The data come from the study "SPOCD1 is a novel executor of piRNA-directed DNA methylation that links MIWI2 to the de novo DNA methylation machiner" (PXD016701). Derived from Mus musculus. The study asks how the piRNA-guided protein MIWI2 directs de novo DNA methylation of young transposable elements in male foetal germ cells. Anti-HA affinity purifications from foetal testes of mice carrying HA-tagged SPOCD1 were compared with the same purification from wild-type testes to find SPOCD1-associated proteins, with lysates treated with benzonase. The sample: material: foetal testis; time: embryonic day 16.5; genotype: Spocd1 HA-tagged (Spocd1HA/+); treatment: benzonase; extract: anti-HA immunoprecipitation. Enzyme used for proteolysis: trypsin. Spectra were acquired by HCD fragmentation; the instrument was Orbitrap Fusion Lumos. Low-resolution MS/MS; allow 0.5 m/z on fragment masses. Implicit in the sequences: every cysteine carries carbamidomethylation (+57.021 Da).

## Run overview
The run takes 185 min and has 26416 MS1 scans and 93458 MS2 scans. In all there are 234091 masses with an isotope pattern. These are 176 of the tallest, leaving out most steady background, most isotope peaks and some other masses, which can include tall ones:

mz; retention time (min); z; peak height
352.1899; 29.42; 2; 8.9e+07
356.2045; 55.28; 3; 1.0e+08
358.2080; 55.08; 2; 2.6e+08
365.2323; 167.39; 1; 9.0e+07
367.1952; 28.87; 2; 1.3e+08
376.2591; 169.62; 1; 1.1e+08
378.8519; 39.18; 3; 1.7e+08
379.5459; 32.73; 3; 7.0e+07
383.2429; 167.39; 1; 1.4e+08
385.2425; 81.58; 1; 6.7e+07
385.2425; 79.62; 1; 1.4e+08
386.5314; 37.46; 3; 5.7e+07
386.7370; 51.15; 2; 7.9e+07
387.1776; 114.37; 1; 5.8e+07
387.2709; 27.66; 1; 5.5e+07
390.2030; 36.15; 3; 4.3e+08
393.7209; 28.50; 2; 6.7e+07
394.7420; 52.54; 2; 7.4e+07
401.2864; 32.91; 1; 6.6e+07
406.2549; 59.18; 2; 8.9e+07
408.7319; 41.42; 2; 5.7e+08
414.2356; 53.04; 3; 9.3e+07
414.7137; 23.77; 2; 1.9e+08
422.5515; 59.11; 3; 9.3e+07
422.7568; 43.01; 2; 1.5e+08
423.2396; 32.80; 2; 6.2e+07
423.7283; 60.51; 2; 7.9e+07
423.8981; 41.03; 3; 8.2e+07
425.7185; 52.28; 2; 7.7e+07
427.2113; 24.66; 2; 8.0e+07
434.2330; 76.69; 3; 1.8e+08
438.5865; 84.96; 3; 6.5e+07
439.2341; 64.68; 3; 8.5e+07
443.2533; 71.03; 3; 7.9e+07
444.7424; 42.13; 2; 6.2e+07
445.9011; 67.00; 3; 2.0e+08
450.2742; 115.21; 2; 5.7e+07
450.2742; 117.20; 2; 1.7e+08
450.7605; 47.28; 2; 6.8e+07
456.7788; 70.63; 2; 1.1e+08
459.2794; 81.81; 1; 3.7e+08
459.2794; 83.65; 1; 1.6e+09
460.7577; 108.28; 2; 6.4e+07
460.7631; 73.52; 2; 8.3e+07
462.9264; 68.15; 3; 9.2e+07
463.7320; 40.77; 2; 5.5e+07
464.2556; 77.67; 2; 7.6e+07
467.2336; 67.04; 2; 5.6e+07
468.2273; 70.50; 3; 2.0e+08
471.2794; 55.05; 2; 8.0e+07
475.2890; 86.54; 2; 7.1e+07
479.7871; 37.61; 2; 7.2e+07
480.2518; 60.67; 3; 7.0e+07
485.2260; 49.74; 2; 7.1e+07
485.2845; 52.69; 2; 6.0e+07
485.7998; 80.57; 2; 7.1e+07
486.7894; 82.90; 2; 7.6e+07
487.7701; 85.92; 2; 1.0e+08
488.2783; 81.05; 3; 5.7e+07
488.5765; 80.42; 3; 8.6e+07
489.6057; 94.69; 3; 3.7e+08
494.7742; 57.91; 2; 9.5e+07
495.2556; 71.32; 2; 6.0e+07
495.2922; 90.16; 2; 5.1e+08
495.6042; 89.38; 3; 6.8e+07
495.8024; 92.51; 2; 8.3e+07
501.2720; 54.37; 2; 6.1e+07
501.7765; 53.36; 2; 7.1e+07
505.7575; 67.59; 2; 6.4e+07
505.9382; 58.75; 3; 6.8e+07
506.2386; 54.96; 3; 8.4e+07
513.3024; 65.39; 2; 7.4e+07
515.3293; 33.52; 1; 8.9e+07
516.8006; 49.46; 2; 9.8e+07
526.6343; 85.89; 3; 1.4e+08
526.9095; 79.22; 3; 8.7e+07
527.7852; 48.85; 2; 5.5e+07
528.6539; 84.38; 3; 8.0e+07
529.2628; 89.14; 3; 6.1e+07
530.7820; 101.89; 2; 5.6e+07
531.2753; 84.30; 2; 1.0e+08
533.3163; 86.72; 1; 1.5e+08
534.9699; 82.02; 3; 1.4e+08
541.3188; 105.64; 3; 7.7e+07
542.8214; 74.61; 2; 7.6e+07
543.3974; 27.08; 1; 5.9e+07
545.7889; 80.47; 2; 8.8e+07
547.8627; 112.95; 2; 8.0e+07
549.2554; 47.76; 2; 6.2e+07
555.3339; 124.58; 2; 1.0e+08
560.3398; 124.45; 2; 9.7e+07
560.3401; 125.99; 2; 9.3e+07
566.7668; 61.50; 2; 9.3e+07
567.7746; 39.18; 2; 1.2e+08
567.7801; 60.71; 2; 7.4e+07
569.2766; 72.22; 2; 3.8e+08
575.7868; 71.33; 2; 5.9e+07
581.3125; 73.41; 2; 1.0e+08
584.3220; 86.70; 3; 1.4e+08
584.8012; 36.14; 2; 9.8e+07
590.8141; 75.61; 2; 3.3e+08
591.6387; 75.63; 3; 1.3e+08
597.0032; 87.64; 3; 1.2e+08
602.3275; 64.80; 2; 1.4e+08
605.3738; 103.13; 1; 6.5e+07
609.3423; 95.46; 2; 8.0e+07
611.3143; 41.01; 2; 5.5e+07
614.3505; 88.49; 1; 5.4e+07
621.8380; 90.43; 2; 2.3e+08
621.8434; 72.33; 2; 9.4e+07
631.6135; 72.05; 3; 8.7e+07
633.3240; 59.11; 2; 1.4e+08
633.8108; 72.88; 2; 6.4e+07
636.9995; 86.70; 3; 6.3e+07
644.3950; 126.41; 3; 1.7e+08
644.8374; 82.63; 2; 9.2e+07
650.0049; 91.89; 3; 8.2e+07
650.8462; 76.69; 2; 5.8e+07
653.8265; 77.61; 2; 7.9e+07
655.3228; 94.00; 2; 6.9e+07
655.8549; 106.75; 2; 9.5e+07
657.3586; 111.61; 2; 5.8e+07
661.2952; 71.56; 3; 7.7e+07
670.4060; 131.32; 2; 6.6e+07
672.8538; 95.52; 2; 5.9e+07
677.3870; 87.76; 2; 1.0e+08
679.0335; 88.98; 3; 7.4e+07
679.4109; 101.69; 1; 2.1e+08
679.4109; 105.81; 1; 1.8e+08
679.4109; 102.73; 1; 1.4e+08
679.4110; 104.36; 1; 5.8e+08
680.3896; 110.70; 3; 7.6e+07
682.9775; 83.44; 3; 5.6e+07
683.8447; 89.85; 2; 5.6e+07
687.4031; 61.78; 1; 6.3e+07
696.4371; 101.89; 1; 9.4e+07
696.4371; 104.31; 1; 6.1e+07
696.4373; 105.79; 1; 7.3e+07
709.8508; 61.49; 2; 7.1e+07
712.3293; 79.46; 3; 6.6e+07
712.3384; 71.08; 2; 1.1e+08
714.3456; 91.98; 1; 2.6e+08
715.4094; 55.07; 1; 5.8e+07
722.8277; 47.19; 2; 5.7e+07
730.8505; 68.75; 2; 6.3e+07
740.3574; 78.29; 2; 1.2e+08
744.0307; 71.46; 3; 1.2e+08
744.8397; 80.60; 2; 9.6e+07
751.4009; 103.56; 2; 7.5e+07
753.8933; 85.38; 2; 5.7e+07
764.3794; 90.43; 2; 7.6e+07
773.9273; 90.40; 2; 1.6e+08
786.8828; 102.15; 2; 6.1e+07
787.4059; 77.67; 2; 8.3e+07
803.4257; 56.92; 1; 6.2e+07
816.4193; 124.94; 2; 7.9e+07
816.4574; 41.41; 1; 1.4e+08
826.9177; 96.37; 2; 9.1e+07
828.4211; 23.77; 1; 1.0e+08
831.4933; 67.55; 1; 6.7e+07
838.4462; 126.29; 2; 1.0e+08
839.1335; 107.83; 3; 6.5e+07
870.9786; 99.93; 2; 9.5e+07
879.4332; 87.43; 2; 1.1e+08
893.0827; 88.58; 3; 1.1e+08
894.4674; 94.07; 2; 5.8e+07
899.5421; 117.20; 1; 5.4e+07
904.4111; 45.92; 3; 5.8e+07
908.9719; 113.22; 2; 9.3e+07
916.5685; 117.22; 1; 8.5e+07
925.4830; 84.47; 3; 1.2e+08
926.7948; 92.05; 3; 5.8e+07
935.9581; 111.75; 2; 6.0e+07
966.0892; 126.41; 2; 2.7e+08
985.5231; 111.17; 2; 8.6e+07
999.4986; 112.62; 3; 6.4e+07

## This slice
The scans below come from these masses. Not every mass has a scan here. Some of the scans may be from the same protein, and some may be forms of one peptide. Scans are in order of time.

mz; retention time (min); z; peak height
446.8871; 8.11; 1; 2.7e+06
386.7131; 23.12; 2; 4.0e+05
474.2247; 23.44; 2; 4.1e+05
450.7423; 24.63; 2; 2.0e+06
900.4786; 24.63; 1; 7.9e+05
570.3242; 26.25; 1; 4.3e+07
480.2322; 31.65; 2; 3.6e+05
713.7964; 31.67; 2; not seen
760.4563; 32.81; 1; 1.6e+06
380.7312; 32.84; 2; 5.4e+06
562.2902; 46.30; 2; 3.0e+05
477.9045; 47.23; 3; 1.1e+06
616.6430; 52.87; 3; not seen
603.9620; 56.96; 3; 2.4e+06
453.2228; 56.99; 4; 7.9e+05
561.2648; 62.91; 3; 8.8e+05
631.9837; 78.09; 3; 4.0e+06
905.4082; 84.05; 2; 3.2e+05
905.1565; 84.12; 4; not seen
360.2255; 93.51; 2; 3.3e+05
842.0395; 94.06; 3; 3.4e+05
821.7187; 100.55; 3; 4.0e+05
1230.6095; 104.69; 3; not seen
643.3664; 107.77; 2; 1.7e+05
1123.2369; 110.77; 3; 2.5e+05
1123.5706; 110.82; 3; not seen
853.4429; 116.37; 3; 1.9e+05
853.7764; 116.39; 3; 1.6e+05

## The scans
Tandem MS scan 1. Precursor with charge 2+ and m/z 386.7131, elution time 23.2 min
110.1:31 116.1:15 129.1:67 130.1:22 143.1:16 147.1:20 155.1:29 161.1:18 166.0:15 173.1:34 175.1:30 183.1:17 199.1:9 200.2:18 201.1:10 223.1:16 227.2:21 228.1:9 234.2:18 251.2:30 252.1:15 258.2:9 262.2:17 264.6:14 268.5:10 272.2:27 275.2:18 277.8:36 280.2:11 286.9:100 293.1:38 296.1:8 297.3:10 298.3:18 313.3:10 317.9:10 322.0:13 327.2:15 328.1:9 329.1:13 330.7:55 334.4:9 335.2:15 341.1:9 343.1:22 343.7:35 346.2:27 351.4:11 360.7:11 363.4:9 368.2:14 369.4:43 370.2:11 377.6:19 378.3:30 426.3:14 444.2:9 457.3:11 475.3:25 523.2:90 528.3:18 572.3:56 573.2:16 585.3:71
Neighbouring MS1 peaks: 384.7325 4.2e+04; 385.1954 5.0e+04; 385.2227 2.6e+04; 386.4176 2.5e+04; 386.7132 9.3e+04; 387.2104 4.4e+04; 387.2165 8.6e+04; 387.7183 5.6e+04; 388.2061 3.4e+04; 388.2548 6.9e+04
Matched peaks: {"y1 +K": 147.1, "y2 +K": 275.2, "y3 +A": 346.2, "y4 +E": 475.3, "y5 +P": 572.3, "y5^2": 286.9, "b2 +EA": 201.1, "y1-18": 129.1, "y2-17": 258.2, "y4-18": 457.3, "b2-18": 183.1, "b3-18": 280.2, "a2": 173.1, "y5 isotope": 573.2}
Candidates, best first:
- EAPEAKK - 99%

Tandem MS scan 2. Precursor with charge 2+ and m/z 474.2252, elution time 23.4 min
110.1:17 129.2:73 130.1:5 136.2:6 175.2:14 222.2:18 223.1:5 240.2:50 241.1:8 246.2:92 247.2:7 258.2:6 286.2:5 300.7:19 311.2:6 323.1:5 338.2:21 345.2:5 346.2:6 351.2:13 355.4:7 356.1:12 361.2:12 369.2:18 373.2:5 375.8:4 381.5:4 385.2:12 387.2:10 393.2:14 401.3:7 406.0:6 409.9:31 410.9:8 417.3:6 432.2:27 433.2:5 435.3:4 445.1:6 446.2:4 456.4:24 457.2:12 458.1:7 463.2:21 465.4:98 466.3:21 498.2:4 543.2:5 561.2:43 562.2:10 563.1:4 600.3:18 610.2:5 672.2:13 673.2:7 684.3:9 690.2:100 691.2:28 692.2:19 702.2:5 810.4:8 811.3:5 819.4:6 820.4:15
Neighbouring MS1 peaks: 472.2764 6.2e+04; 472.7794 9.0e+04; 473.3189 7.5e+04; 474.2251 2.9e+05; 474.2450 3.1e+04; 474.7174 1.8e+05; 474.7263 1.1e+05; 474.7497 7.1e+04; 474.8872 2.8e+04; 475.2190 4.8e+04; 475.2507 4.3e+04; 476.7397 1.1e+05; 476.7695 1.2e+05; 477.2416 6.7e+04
Matched peaks: {"y1 +R": 175.2, "y2 +A": 246.2, "y3 +D": 361.2, "y4 +A": 432.2, "y5 +E": 561.2, "y6 +E": 690.2, "y7^2 +K": 409.9, "b2 +EK": 258.2, "b3 +E": 387.2, "b6 +EAD": 702.2, "y5-18": 543.2, "y6-18": 672.2, "b2-18": 240.2, "b3-18": 369.2, "b4-18": 498.2, "b6-18": 684.3, "precursor-18^2": 465.4, "y4 isotope": 433.2, "y5 isotope": 562.2, "y6 isotope": 691.2}
Candidates, best first:
- EKEEADAR - 99%

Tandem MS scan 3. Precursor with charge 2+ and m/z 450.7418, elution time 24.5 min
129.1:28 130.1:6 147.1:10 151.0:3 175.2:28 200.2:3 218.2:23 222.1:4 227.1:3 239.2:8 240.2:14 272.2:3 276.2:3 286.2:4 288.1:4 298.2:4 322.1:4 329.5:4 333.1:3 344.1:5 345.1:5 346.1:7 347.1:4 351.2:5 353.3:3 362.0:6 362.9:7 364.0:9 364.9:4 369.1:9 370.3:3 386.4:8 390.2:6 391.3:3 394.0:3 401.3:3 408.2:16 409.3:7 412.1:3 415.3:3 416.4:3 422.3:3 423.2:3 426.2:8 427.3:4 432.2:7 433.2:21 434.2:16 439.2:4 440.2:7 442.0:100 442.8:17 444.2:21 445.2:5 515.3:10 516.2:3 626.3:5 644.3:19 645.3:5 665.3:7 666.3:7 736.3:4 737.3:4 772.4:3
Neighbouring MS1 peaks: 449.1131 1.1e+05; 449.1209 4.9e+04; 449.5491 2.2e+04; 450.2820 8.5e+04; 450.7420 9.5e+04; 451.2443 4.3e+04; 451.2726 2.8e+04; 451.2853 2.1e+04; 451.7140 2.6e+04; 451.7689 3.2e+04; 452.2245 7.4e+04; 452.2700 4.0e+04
Matched peaks: {"y1 +K": 147.1, "y2 +A": 218.2, "y4 +PE": 444.2, "y5 +A": 515.3, "y6 +E": 644.3, "y7 +K": 772.4, "y1-18": 129.1, "y4-18": 426.2, "y6-18": 626.3, "b2-18": 239.2, "b2-17": 240.2, "b3-17": 369.1, "b4-18": 439.2, "b4-17": 440.2, "b6-18": 665.3, "b7-18": 736.3, "precursor-18^2": 442.0, "b3-17 isotope": 370.3, "y4 isotope": 445.2, "y5 isotope": 516.2, "y6 isotope": 645.3}
Candidates, best first:
- QKEAPEAK - 99%

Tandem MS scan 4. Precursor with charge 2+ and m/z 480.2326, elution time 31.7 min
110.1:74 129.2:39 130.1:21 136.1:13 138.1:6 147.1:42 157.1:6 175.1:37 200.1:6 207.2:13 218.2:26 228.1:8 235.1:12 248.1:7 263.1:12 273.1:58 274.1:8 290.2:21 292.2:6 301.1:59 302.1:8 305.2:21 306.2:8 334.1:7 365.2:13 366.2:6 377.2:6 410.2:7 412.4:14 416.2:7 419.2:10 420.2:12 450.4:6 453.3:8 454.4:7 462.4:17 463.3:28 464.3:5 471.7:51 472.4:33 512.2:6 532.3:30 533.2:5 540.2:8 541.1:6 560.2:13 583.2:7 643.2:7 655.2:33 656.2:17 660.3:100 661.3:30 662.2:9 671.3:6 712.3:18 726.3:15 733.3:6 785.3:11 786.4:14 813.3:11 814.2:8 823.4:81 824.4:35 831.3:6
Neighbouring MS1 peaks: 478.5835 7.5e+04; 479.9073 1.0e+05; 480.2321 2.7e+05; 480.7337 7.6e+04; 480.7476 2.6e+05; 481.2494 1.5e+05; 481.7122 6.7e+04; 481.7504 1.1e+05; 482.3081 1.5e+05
Matched peaks: {"y1 +K": 147.1, "y2 +T": 248.1, "y3 +G": 305.2, "b3 +EFG": 334.1, "b6 +HSP": 655.2, "b7 +G": 712.3, "b8 +T": 813.3, "y1-18": 129.2, "b5-18": 540.2, "a8": 785.3, "imm(H)": 110.1, "b6 isotope": 656.2}
Candidates, best first:
- EFGHSPGTK - 60%

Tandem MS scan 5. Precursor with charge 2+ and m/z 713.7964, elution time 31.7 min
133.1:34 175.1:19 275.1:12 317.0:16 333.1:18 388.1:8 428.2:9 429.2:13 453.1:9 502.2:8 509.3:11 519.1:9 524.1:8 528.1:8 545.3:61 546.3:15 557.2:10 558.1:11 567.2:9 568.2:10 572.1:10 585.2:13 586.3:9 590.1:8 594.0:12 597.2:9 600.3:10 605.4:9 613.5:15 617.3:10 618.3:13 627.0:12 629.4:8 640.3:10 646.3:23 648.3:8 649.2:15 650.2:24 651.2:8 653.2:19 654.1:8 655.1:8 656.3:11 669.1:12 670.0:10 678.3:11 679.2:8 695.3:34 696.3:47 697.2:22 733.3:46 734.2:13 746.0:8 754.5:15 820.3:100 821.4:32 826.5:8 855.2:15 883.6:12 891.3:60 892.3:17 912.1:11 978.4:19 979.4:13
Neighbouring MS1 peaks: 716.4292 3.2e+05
Matched peaks: {"y3 +SAR": 333.1, "y5 +PD": 545.3, "y6 +T": 646.3, "y7 +S": 733.3, "y8 +S": 820.3, "y9 +A": 891.3, "y10 +S": 978.4, "y5-17": 528.1, "b3-18": 317.0, "b5-17": 519.1, "b6-17": 590.1, "b2 or y1": 175.1, "y5 isotope": 546.3, "y7 isotope": 734.2, "y8 isotope": 821.4, "y9 isotope": 892.3}
Candidates, best first:
- SSCNSASSTPDSAR - 99%

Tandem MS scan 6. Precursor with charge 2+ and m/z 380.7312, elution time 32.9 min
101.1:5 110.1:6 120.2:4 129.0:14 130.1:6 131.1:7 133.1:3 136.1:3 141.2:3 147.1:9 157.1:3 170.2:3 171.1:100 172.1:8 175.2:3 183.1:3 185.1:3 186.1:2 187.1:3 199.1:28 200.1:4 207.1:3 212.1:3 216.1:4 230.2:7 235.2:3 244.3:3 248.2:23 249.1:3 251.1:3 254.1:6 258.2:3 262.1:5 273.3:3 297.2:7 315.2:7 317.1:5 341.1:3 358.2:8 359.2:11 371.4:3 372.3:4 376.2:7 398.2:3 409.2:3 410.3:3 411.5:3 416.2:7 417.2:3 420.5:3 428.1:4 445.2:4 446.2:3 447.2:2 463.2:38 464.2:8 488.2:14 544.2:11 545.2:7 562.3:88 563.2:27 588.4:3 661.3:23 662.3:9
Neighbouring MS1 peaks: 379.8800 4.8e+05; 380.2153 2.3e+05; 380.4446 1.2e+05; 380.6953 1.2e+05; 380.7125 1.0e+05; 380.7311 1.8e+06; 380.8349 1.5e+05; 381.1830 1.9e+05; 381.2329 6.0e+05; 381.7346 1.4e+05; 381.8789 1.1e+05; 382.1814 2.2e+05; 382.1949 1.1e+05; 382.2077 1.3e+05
Matched peaks: {"y1 +K": 147.1, "y2 +T": 248.2, "y3 +Q": 376.2, "y4 +S": 463.2, "y5 +V": 562.3, "y6 +V": 661.3, "b2 +VV": 199.1, "y1-18": 129.0, "y3-18": 358.2, "y3-17": 359.2, "y4-18": 445.2, "y5-18": 544.2, "a2": 171.1, "y4 isotope": 464.2, "y5 isotope": 563.2, "y6 isotope": 662.3}
Candidates, best first:
- VVVSQTK - 98%

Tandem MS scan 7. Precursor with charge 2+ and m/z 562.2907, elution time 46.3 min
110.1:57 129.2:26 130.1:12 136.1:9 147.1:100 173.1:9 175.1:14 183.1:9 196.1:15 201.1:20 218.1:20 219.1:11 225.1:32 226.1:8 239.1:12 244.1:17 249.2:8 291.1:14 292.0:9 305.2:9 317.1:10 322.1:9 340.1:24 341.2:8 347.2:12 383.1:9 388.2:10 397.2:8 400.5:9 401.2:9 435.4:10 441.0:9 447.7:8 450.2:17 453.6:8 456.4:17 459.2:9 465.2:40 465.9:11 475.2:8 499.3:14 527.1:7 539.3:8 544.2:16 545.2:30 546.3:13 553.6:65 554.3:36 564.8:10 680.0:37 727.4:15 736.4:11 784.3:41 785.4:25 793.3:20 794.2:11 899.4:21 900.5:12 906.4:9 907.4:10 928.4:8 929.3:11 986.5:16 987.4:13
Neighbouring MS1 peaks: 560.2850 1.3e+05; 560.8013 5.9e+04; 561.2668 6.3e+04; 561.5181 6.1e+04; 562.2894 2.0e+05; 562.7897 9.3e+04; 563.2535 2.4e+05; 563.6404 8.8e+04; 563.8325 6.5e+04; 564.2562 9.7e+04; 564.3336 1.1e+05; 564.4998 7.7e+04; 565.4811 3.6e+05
Matched peaks: {"y1 +K": 147.1, "y2 +A": 218.1, "y4 +GL": 388.2, "y5 +A": 459.2, "y8 +PEV": 784.3, "y9 +D": 899.4, "y9^2": 450.2, "y10 +S": 986.5, "b2 +HS": 225.1, "b3 +D": 340.1, "b7": 736.4, "b8 +G": 793.3, "b9 +L": 906.4, "y1-18": 129.2, "y2-17": 201.1, "b3-18": 322.1, "precursor-18^2": 553.6, "y8 isotope": 785.4, "b8 isotope": 794.2, "y9 isotope": 900.5, "y10 isotope": 987.4}
Candidates, best first:
- HSDPEVAGLAK - 99%

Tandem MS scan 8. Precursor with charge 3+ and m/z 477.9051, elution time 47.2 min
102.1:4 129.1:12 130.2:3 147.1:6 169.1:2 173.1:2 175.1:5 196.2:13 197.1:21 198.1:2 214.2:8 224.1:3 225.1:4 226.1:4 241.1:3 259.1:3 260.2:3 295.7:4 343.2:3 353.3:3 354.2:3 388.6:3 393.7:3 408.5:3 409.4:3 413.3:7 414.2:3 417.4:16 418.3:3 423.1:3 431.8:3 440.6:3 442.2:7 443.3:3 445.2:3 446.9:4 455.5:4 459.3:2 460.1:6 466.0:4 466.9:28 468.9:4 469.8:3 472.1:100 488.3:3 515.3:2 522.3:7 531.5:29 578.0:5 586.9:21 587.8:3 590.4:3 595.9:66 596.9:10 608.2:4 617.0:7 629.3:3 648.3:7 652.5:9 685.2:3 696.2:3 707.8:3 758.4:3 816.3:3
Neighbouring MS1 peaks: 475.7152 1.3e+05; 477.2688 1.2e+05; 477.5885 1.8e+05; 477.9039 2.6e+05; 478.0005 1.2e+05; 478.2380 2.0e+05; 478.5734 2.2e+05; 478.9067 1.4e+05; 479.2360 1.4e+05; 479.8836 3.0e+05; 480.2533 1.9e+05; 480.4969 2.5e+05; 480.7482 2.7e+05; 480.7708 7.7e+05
Matched peaks: {"y1 +R": 175.1, "y4 +QMR": 590.4, "y6^2 +NE": 417.4, "y7^2 +V": 466.9, "y8^2 +E": 531.5, "y9^2 +E": 595.9, "y10^2 +I": 652.5, "y9-18^2": 586.9, "b2-18": 224.1, "a2": 214.2, "a3": 343.2, "precursor-18^3": 472.1}
Candidates, best first:
- QIEEVNEQMRR - 99%

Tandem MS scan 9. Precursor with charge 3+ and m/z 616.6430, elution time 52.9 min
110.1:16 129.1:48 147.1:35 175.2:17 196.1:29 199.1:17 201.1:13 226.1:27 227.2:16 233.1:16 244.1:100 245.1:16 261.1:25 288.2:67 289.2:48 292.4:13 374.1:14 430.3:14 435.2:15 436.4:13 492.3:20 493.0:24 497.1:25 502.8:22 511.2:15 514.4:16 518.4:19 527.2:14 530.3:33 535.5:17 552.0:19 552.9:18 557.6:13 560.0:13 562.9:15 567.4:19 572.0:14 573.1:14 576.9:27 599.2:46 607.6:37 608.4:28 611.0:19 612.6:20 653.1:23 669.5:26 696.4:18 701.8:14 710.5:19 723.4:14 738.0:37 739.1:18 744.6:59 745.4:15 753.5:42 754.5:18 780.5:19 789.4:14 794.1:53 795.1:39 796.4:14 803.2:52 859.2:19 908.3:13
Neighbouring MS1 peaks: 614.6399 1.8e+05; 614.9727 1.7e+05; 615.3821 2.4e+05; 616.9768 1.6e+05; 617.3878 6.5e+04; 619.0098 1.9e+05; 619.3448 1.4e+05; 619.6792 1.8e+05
Matched peaks: {"y1 +K": 147.1, "y2 +P": 244.1, "y4 +SV": 430.3, "y5 +H": 567.4, "y12^2": 669.5, "y13^2 +H": 738.0, "y14^3 +L": 530.3, "y15^2 +E": 859.2, "b2 +ME": 261.1, "b3 +L": 374.1, "b4 +H": 511.2, "b9^2": 527.2, "b13^2": 753.5, "b14^2 +V": 803.2, "y1-18": 129.1, "y2-18": 226.1, "b9-18^2": 518.4, "b13-18^2": 744.6, "a2": 233.1, "y10^2 or b10^2": 576.9, "y6 or b6": 696.4, "b14-18^2 or y14^2": 794.1, "precursor-18^3": 611.0, "imm(H)": 110.1}
Candidates, best first:
- MELHGKPMEVEHSVPK - 99%

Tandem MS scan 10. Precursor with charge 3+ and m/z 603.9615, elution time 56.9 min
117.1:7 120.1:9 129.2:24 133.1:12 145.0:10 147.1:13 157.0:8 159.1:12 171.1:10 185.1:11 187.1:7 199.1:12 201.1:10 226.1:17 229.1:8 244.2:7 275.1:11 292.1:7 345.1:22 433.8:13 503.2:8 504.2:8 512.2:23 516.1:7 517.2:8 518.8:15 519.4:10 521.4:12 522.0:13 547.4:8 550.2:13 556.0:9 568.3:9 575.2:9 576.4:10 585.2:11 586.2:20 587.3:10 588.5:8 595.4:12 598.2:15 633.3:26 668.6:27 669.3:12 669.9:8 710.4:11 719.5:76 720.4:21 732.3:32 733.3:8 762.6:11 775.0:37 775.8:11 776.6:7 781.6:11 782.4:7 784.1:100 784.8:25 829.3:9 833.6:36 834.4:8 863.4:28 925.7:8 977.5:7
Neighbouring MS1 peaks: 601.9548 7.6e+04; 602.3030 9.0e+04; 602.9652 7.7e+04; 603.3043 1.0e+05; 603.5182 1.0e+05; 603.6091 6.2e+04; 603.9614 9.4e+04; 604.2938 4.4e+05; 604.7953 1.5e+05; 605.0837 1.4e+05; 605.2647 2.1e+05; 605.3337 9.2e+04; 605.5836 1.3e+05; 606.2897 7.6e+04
Matched peaks: {"y1 +K": 147.1, "y2 +K": 275.1, "y4 +IM": 519.4, "y8": 977.5, "y11^2 +CAK": 669.3, "y12^2 +T": 719.5, "y13^2 +E": 784.1, "y14^2 +V": 833.6, "y15^3 +S": 585.2, "b2 +GS": 145.0, "b3 +V": 244.2, "b4^2 +E": 187.1, "y13-18^2": 775.0, "b3-18": 226.1, "a2": 117.1, "precursor-18^3": 598.2}
Candidates, best first:
- GSVETCAKAEEEIMKK - 99%

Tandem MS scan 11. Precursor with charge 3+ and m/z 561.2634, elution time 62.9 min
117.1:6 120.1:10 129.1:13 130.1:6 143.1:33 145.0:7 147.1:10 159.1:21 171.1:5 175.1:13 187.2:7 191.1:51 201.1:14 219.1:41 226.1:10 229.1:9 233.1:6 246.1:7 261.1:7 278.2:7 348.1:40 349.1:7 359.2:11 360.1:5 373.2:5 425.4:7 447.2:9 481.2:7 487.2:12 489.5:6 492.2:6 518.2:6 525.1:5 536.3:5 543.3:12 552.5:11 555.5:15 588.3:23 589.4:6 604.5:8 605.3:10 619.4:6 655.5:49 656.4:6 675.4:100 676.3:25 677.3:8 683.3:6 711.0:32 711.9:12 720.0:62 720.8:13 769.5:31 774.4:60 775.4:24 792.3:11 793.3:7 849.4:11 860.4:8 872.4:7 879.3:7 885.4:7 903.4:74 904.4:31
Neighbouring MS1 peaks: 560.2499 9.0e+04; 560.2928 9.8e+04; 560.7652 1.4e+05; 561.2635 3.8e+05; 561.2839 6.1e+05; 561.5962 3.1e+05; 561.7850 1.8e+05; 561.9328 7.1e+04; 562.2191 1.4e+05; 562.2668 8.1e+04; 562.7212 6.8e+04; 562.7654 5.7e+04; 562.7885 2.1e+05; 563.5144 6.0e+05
Relative to scan 10, this peptide measures about 128.09 Da lighter. Shared peaks include scan 10's b2 and y1. Shifted by that mass, divided by the ion's charge: scan 10's y8 to 849.4 (y7 here), y12^2 to 655.5 (y11^2 here), y13^2 to 720.0 (y12^2 here), y14^2 to 769.5 (y13^2 here).
Matched peaks: {"y1 +K": 147.1, "y2 +M": 278.2, "y7": 849.4, "y7^2": 425.4, "y8^2 +K": 489.5, "y11^2 +TCA": 655.5, "y12^2 +E": 720.0, "y13^2 +V": 769.5, "b2 +GS": 145.0, "y1-18": 129.1, "b3-18": 226.1, "a2": 117.1, "precursor-18^3": 555.5}
Candidates, best first:
- GSVETCAKAEEEIMK - 99%

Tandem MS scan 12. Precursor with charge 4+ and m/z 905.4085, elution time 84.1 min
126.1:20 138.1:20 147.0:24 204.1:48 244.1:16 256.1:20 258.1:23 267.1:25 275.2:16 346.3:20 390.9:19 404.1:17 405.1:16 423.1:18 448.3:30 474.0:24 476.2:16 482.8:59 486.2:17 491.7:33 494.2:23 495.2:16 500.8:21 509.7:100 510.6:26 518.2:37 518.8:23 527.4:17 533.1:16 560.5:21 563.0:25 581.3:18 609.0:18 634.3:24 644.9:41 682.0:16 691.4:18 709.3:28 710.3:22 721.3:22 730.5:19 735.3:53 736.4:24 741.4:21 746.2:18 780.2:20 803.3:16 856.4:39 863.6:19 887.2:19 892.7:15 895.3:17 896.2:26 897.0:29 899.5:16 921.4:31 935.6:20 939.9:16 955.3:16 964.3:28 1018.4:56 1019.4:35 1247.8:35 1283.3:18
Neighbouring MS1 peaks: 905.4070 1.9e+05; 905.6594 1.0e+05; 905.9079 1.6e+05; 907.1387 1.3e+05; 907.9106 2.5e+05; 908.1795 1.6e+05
Matched peaks: {"y1 +K": 147.0, "y2 +Q": 275.2, "y2^2": 138.1, "y3 +E": 404.1, "y4 +E": 533.1, "y5 +T": 634.3, "y6 +T": 735.3, "y7 +W": 921.4, "y8 +P": 1018.4, "y8^2": 509.7, "y9^2 +T": 560.5, "y16^2": 939.9, "y21^2": 1247.8, "y22^2 +A": 1283.3, "b2 +EH": 267.1, "b4 +GV": 423.1, "b5 +A": 494.2, "b6 +S": 581.3, "b7 +Q": 709.3, "b8 +A": 780.2, "b8^2": 390.9, "b9 +D": 895.3, "b9^2": 448.3, "b10^2 +S": 491.7, "b11^2 +A": 527.4, "b18^2": 935.6, "y2-17": 258.1, "b5-18": 476.2, "b10-18 or b19^2": 964.3, "y6 isotope": 736.4, "y8 isotope": 1019.4}
Candidates, best first:
- EHGVASQADSAAPSERFEGPCIDSTPWTTEEQK isolated at M+1 - 99%

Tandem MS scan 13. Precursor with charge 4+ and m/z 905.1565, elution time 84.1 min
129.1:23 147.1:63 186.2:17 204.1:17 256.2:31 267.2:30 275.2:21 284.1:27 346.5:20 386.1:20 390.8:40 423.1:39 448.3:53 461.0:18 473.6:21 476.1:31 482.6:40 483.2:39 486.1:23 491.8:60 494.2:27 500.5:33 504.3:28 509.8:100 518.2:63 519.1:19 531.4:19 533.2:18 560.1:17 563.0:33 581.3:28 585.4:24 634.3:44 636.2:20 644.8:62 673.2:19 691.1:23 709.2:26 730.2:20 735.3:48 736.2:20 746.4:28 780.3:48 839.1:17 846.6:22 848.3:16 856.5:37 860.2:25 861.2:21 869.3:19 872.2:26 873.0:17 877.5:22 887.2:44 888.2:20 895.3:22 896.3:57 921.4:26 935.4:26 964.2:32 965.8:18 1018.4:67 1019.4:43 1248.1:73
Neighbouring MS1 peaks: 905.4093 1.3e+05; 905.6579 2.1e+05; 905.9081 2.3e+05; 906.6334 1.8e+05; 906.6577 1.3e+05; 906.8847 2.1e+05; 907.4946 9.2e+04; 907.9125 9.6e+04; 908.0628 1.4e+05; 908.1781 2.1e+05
Matched peaks: {"y1 +K": 147.1, "y2 +Q": 275.2, "y4 +EE": 533.2, "y5 +T": 634.3, "y6 +T": 735.3, "y7 +W": 921.4, "y8 +P": 1018.4, "y8^2": 509.8, "y9^2 +T": 560.1, "y14^2": 846.6, "b4": 423.1, "b5 +A": 494.2, "b6 +S": 581.3, "b7 +Q": 709.2, "b8 +A": 780.3, "b8^2": 390.8, "b9 +D": 895.3, "b9^2": 448.3, "b10^2 +S": 491.8, "b12^2 +AA": 563.0, "b18^2": 935.4, "b19^2 +G": 964.2, "y3-18": 386.1, "b2 or y4^2": 267.2, "y6 isotope": 736.2, "y8 isotope": 1019.4}
Candidates, best first:
- EHGVASQADSAAPSERFEGPCIDSTPWTTEEQK - 99%

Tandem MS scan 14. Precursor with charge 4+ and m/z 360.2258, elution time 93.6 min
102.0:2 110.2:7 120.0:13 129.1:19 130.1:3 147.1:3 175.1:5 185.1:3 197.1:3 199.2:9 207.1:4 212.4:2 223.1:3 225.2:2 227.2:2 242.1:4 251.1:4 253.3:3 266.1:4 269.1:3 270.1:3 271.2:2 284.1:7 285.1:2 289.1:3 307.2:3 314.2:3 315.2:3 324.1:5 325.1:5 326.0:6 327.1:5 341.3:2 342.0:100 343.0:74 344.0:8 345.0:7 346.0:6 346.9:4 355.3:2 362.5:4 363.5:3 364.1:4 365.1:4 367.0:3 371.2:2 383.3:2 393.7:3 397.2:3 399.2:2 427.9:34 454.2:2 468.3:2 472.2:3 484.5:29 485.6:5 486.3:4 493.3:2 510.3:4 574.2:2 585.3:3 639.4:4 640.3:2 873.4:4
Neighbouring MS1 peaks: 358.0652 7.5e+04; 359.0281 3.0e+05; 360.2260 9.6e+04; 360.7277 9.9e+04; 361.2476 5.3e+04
Matched peaks: {"y1 +K": 147.1, "y2 +H": 284.1, "y3 +L": 397.2, "y4 +L": 510.3, "y5 +E": 639.4, "y6^2 +F": 393.7, "y7 +S": 873.4, "b2 +IL": 227.2, "b3 +K": 355.3, "b4 +L": 468.3, "y1-18": 129.1, "a2 or y3^2": 199.2, "imm(F)": 120.0, "y5 isotope": 640.3}
Candidates, best first:
- ILKLPSFELLHK - 99%

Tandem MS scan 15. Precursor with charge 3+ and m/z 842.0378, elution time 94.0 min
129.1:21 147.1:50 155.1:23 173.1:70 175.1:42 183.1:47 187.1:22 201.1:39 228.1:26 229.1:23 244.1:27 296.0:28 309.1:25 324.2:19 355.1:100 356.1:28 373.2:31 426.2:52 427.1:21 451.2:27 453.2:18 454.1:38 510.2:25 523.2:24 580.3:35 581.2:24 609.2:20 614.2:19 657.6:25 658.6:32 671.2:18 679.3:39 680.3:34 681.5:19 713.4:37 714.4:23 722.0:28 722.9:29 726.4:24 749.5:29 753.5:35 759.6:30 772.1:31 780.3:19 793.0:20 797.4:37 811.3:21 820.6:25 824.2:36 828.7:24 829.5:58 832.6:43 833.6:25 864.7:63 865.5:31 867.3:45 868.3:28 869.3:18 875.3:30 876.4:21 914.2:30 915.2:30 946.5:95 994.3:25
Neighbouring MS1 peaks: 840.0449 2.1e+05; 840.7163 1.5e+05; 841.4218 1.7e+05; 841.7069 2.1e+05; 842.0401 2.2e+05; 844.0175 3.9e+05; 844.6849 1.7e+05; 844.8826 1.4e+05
Matched peaks: none
Candidates, best first: unassigned

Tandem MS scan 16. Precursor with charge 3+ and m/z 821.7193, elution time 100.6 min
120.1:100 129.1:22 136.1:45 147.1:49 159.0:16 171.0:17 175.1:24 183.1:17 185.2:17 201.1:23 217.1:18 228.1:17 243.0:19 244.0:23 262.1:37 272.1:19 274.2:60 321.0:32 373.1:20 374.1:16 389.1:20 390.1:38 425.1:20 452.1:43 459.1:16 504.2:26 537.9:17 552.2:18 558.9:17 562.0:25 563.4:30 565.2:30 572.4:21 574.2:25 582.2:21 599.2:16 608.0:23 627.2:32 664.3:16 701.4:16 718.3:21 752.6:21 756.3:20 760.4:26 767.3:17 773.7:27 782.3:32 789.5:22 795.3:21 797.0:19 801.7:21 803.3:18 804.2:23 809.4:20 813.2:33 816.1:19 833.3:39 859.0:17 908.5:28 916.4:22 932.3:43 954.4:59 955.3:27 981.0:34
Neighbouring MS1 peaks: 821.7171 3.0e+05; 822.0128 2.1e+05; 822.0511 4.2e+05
Matched peaks: {"y1 +R": 175.1, "y2 +V": 274.2, "y3 +D": 389.1, "y4 +D": 504.2, "y6 +YD": 782.3, "y8 +GD": 954.4, "y13^2": 752.6, "y17^2": 981.0, "b2 +FN": 262.1, "b3 +Q": 390.1, "b3-17": 373.1, "a6": 718.3, "imm(F)": 120.1, "imm(Y)": 136.1, "y8 isotope": 955.3}
Candidates, best first:
- FNQLNEDVTHVIVGDYDDDVR - 99%

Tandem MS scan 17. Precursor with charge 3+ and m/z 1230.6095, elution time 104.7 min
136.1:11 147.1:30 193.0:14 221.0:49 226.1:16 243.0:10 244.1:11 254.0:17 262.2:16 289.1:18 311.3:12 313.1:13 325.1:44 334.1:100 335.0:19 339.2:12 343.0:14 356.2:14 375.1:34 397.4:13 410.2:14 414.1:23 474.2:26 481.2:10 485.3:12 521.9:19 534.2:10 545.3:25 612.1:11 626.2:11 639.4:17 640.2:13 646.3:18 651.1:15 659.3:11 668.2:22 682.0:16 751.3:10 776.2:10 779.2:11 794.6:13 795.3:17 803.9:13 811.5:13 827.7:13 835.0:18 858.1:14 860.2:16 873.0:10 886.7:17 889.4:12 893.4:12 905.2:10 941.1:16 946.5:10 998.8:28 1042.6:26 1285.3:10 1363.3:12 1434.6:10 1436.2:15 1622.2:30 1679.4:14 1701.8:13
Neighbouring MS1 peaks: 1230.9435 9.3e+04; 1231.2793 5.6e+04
Matched peaks: {"y1 +K": 147.1, "y2 +D": 262.2, "y3 +L": 375.1, "y4 +V": 474.2, "y5 +A": 545.3, "y6 +T": 646.3, "y10": 1042.6, "y10^2": 521.9, "y19^2": 941.1, "y30^2": 1622.2, "b2 +GY": 221.0, "b3 +I": 334.1, "b8": 889.4, "b15^2": 905.2, "y2-18": 244.1, "a2": 193.0, "imm(Y)": 136.1}
Candidates, best first:
- GYILPEESYIHTNYQPAGIAVSDQPGNQTAVLDK isolated at M+1 - 85%

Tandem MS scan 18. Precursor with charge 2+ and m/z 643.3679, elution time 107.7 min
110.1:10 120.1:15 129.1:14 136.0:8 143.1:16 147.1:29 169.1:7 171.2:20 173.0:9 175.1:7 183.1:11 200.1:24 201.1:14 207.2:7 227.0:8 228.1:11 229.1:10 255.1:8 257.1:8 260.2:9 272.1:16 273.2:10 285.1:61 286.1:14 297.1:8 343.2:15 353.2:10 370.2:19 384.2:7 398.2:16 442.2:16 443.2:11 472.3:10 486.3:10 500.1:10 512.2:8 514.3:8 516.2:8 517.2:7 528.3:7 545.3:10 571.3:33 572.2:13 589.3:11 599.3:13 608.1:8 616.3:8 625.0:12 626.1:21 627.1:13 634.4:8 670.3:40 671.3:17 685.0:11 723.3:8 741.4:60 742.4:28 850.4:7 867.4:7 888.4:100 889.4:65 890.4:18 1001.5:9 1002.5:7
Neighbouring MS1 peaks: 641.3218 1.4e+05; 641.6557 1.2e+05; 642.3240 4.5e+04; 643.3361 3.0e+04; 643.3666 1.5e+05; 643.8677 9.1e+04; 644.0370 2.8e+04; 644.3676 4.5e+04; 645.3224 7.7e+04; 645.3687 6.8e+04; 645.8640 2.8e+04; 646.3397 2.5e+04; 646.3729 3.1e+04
Matched peaks: {"y1 +R": 175.1, "y2 +P": 272.1, "y3 +A": 343.2, "y4 +V": 442.2, "y5 +E": 571.3, "y6 +V": 670.3, "y7 +A": 741.4, "y8 +F": 888.4, "y9 +I": 1001.5, "b2 +GL": 171.2, "b3 +N": 285.1, "b4 +I": 398.2, "b5 +F": 545.3, "b6 +A": 616.3, "y2-17": 255.1, "y7-18": 723.3, "b5-17": 528.3, "b6-17": 599.3, "a2": 143.1, "a3": 257.1, "a4": 370.2, "precursor-18^2": 634.4, "imm(F)": 120.1, "y5 isotope": 572.2, "y6 isotope": 671.3, "y7 isotope": 742.4, "y8 isotope": 889.4, "y9 isotope": 1002.5}
Candidates, best first:
- GLNIFAVEVAPR - 99%

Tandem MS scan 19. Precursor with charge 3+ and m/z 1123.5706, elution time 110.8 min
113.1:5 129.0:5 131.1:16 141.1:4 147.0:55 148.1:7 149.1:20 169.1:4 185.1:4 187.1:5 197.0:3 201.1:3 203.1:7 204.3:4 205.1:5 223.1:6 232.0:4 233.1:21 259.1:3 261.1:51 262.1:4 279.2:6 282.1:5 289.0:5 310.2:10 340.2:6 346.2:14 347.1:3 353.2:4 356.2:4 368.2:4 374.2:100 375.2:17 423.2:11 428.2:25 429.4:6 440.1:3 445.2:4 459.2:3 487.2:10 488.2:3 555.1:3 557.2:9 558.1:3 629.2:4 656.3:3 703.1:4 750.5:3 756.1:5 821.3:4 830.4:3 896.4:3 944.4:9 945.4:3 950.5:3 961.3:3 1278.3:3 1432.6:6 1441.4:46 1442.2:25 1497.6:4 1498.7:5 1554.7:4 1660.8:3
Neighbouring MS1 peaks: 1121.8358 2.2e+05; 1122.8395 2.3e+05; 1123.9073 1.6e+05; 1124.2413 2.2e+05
Matched peaks: {"y2 +GR": 232.0, "y4 +PV": 428.2, "y5 +E": 557.2, "y5^2": 279.2, "y6 +V": 656.3, "y8 +CQ": 944.4, "y16": 1660.8, "y25^2": 1278.3, "y29^2": 1441.4, "y30^2 +L": 1497.6, "y31^2 +L": 1554.7, "b2 +M(+15.99)L": 261.1, "b2^2": 131.1, "b3 +L": 374.2, "b4 +L": 487.2, "b3-18": 356.2, "a2": 233.1, "a3": 346.2, "a4": 459.2, "b3 isotope": 375.2, "y4 isotope": 429.4, "b4 isotope": 488.2, "y5 isotope": 558.1, "y8 isotope": 945.4}
Candidates, best first:
- M(+15.99)LLLPSAAEGQGTAITHALTSASSVCQVEPVGR isolated at M+1 - 90%

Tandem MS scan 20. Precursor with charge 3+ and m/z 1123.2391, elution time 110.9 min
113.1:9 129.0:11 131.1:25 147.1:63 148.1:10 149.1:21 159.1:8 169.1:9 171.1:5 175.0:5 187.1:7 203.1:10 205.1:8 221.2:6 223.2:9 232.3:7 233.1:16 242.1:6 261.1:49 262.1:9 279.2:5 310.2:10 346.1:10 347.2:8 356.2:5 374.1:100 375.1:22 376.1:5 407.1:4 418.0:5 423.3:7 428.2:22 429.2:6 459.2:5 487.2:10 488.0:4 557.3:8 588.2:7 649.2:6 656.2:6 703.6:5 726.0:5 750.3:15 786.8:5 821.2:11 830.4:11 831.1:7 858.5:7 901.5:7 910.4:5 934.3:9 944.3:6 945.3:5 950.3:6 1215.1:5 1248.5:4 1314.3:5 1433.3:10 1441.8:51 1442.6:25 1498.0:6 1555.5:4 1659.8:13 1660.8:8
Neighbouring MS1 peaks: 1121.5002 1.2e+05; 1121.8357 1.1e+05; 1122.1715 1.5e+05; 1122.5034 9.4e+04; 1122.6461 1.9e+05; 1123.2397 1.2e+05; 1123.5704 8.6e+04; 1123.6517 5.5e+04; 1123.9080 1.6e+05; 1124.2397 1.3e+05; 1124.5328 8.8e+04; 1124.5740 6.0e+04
Matched peaks: {"y1 +R": 175.0, "y2 +G": 232.3, "y4 +PV": 428.2, "y5 +E": 557.3, "y5^2": 279.2, "y6 +V": 656.2, "y8 +CQ": 944.3, "y18^2": 950.3, "y30^2": 1498.0, "b2 +M(+15.99)L": 261.1, "b2^2": 131.1, "b3 +L": 374.1, "b4 +L": 487.2, "b3-18": 356.2, "a2": 233.1, "a3": 346.1, "b3 isotope": 375.1, "y4 isotope": 429.2}
Candidates, best first:
- M(+15.99)LLLPSAAEGQGTAITHALTSASSVCQVEPVGR - 90%

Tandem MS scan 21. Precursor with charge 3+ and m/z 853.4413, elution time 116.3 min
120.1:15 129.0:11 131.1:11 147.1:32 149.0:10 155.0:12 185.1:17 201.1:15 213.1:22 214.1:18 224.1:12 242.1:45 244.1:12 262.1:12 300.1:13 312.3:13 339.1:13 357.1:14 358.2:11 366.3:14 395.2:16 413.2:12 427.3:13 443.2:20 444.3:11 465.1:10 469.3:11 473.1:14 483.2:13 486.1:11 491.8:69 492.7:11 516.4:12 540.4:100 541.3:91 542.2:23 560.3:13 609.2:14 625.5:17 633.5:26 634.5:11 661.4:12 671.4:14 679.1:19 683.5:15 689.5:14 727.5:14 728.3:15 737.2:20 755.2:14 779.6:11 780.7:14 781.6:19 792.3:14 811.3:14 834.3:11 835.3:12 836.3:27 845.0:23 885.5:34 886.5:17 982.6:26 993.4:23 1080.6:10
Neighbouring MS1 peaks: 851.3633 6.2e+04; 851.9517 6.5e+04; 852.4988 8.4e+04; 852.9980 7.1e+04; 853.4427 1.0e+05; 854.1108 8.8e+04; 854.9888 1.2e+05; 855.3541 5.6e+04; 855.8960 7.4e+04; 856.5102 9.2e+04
Matched peaks: {"y1 +K": 147.1, "y2 +P": 244.1, "y6^2": 366.3, "y8 +PG": 885.5, "y9 +P": 982.6, "y9^2": 491.8, "y10^2 +P": 540.4, "y16^2": 781.6, "b3 +ELG": 300.1, "b4 +L": 413.2, "b4-18 or y7^2": 395.2, "imm(F)": 120.1, "y8 isotope": 886.5}
Candidates, best first:
- ELGLVDDSPAPGSPGSPPPGFLLNPK - 90%

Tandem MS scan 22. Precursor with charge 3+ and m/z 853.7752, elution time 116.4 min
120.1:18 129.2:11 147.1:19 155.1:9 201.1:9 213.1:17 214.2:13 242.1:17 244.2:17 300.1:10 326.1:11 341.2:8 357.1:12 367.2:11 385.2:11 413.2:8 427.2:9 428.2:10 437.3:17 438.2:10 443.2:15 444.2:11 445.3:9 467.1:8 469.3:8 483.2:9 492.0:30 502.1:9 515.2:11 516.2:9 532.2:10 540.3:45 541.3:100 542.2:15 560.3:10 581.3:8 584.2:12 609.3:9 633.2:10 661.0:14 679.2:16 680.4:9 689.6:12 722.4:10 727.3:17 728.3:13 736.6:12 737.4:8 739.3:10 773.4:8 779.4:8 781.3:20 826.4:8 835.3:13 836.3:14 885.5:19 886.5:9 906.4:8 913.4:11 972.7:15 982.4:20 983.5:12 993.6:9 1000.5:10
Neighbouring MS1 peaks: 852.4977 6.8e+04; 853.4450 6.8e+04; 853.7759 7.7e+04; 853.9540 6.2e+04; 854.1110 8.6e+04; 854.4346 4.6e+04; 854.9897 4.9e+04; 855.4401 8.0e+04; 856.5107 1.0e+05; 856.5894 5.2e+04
Matched peaks: {"y1 +K": 147.1, "y2 +P": 244.2, "y8": 885.5, "y9 +P": 982.4, "y9^2": 492.0, "y10^2 +P": 540.3, "y13^2 +PGS": 661.0, "b3 +ELG": 300.1, "b4 +L": 413.2, "b6-18": 609.3, "b20-17^2": 906.4, "y5 or y11^2": 584.2, "imm(F)": 120.1, "y8 isotope": 886.5, "y9 isotope": 983.5}
Candidates, best first:
- ELGLVDDSPAPGSPGSPPPGFLLNPK isolated at M+1 - 90%

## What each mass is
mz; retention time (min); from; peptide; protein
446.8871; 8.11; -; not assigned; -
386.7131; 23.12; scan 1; EAPEAKK; Ncl
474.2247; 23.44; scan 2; EKEEADAR; Dnajc2
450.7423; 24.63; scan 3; QKEAPEAK; Ncl
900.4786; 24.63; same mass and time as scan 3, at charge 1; QKEAPEAK; Ncl
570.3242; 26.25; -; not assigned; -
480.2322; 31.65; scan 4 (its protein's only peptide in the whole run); EFGHSPGTK (uncertain); Gng8, if the peptide is right (rests on one peptide)
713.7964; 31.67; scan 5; SSCNSASSTPDSAR; Topbp1
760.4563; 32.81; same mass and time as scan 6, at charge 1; VVVSQTK; Ncl
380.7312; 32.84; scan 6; VVVSQTK; Ncl
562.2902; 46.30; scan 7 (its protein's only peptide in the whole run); HSDPEVAGLAK; Tceanc2 (rests on one peptide)
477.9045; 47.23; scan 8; QIEEVNEQMRR; Dnajc2
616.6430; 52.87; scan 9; MELHGKPMEVEHSVPK; Igf2bp3
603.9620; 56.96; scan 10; GSVETCAKAEEEIMKK; Igf2bp3
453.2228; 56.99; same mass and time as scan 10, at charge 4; GSVETCAKAEEEIMKK; Igf2bp3
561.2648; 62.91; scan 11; GSVETCAKAEEEIMK; Igf2bp3
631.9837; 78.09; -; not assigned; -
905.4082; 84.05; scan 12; EHGVASQADSAAPSERFEGPCIDSTPWTTEEQK isolated at M+1; Dnajc2
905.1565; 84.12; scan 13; EHGVASQADSAAPSERFEGPCIDSTPWTTEEQK; Dnajc2
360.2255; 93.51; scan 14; ILKLPSFELLHK; Ddb1
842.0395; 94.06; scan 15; not assigned; -
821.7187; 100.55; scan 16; FNQLNEDVTHVIVGDYDDDVR; Topbp1
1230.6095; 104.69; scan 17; GYILPEESYIHTNYQPAGIAVSDQPGNQTAVLDK isolated at M+1; Topbp1
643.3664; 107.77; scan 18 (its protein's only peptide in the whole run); GLNIFAVEVAPR; Efcab7 (rests on one peptide)
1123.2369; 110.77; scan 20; M(+15.99)LLLPSAAEGQGTAITHALTSASSVCQVEPVGR; Dnajc2
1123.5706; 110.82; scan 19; M(+15.99)LLLPSAAEGQGTAITHALTSASSVCQVEPVGR isolated at M+1; Dnajc2
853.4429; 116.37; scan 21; ELGLVDDSPAPGSPGSPPPGFLLNPK; Glis2
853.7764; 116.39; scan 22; ELGLVDDSPAPGSPGSPPPGFLLNPK isolated at M+1; Glis2

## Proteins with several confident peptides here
- Scans 1, 3 and 6: 3 peptides of Nucleolin (Ncl, P09405). These scans cover residues 64-70 and 289-297 of its 707 residues.
- Scans 2, 8, 12, 13, 19 and 20: 4 peptides of DnaJ homolog subfamily C member 2 (Dnajc2, P54103). These scans cover residues 1-33, 414-432 and 528-560 of its 621 residues.
- Scans 5, 16 and 17: 3 peptides of DNA topoisomerase 2-binding protein 1 (Topbp1, Q6ZQF0). These scans cover residues 388-408, 433-466 and 1099-1112 of its 1515 residues.
- Scans 9, 10 and 11: 3 peptides of Insulin-like growth factor 2 mRNA-binding protein 3 (Igf2bp3, Q9CPN8). These scans cover residues 61-76 and 331-346 of its 579 residues.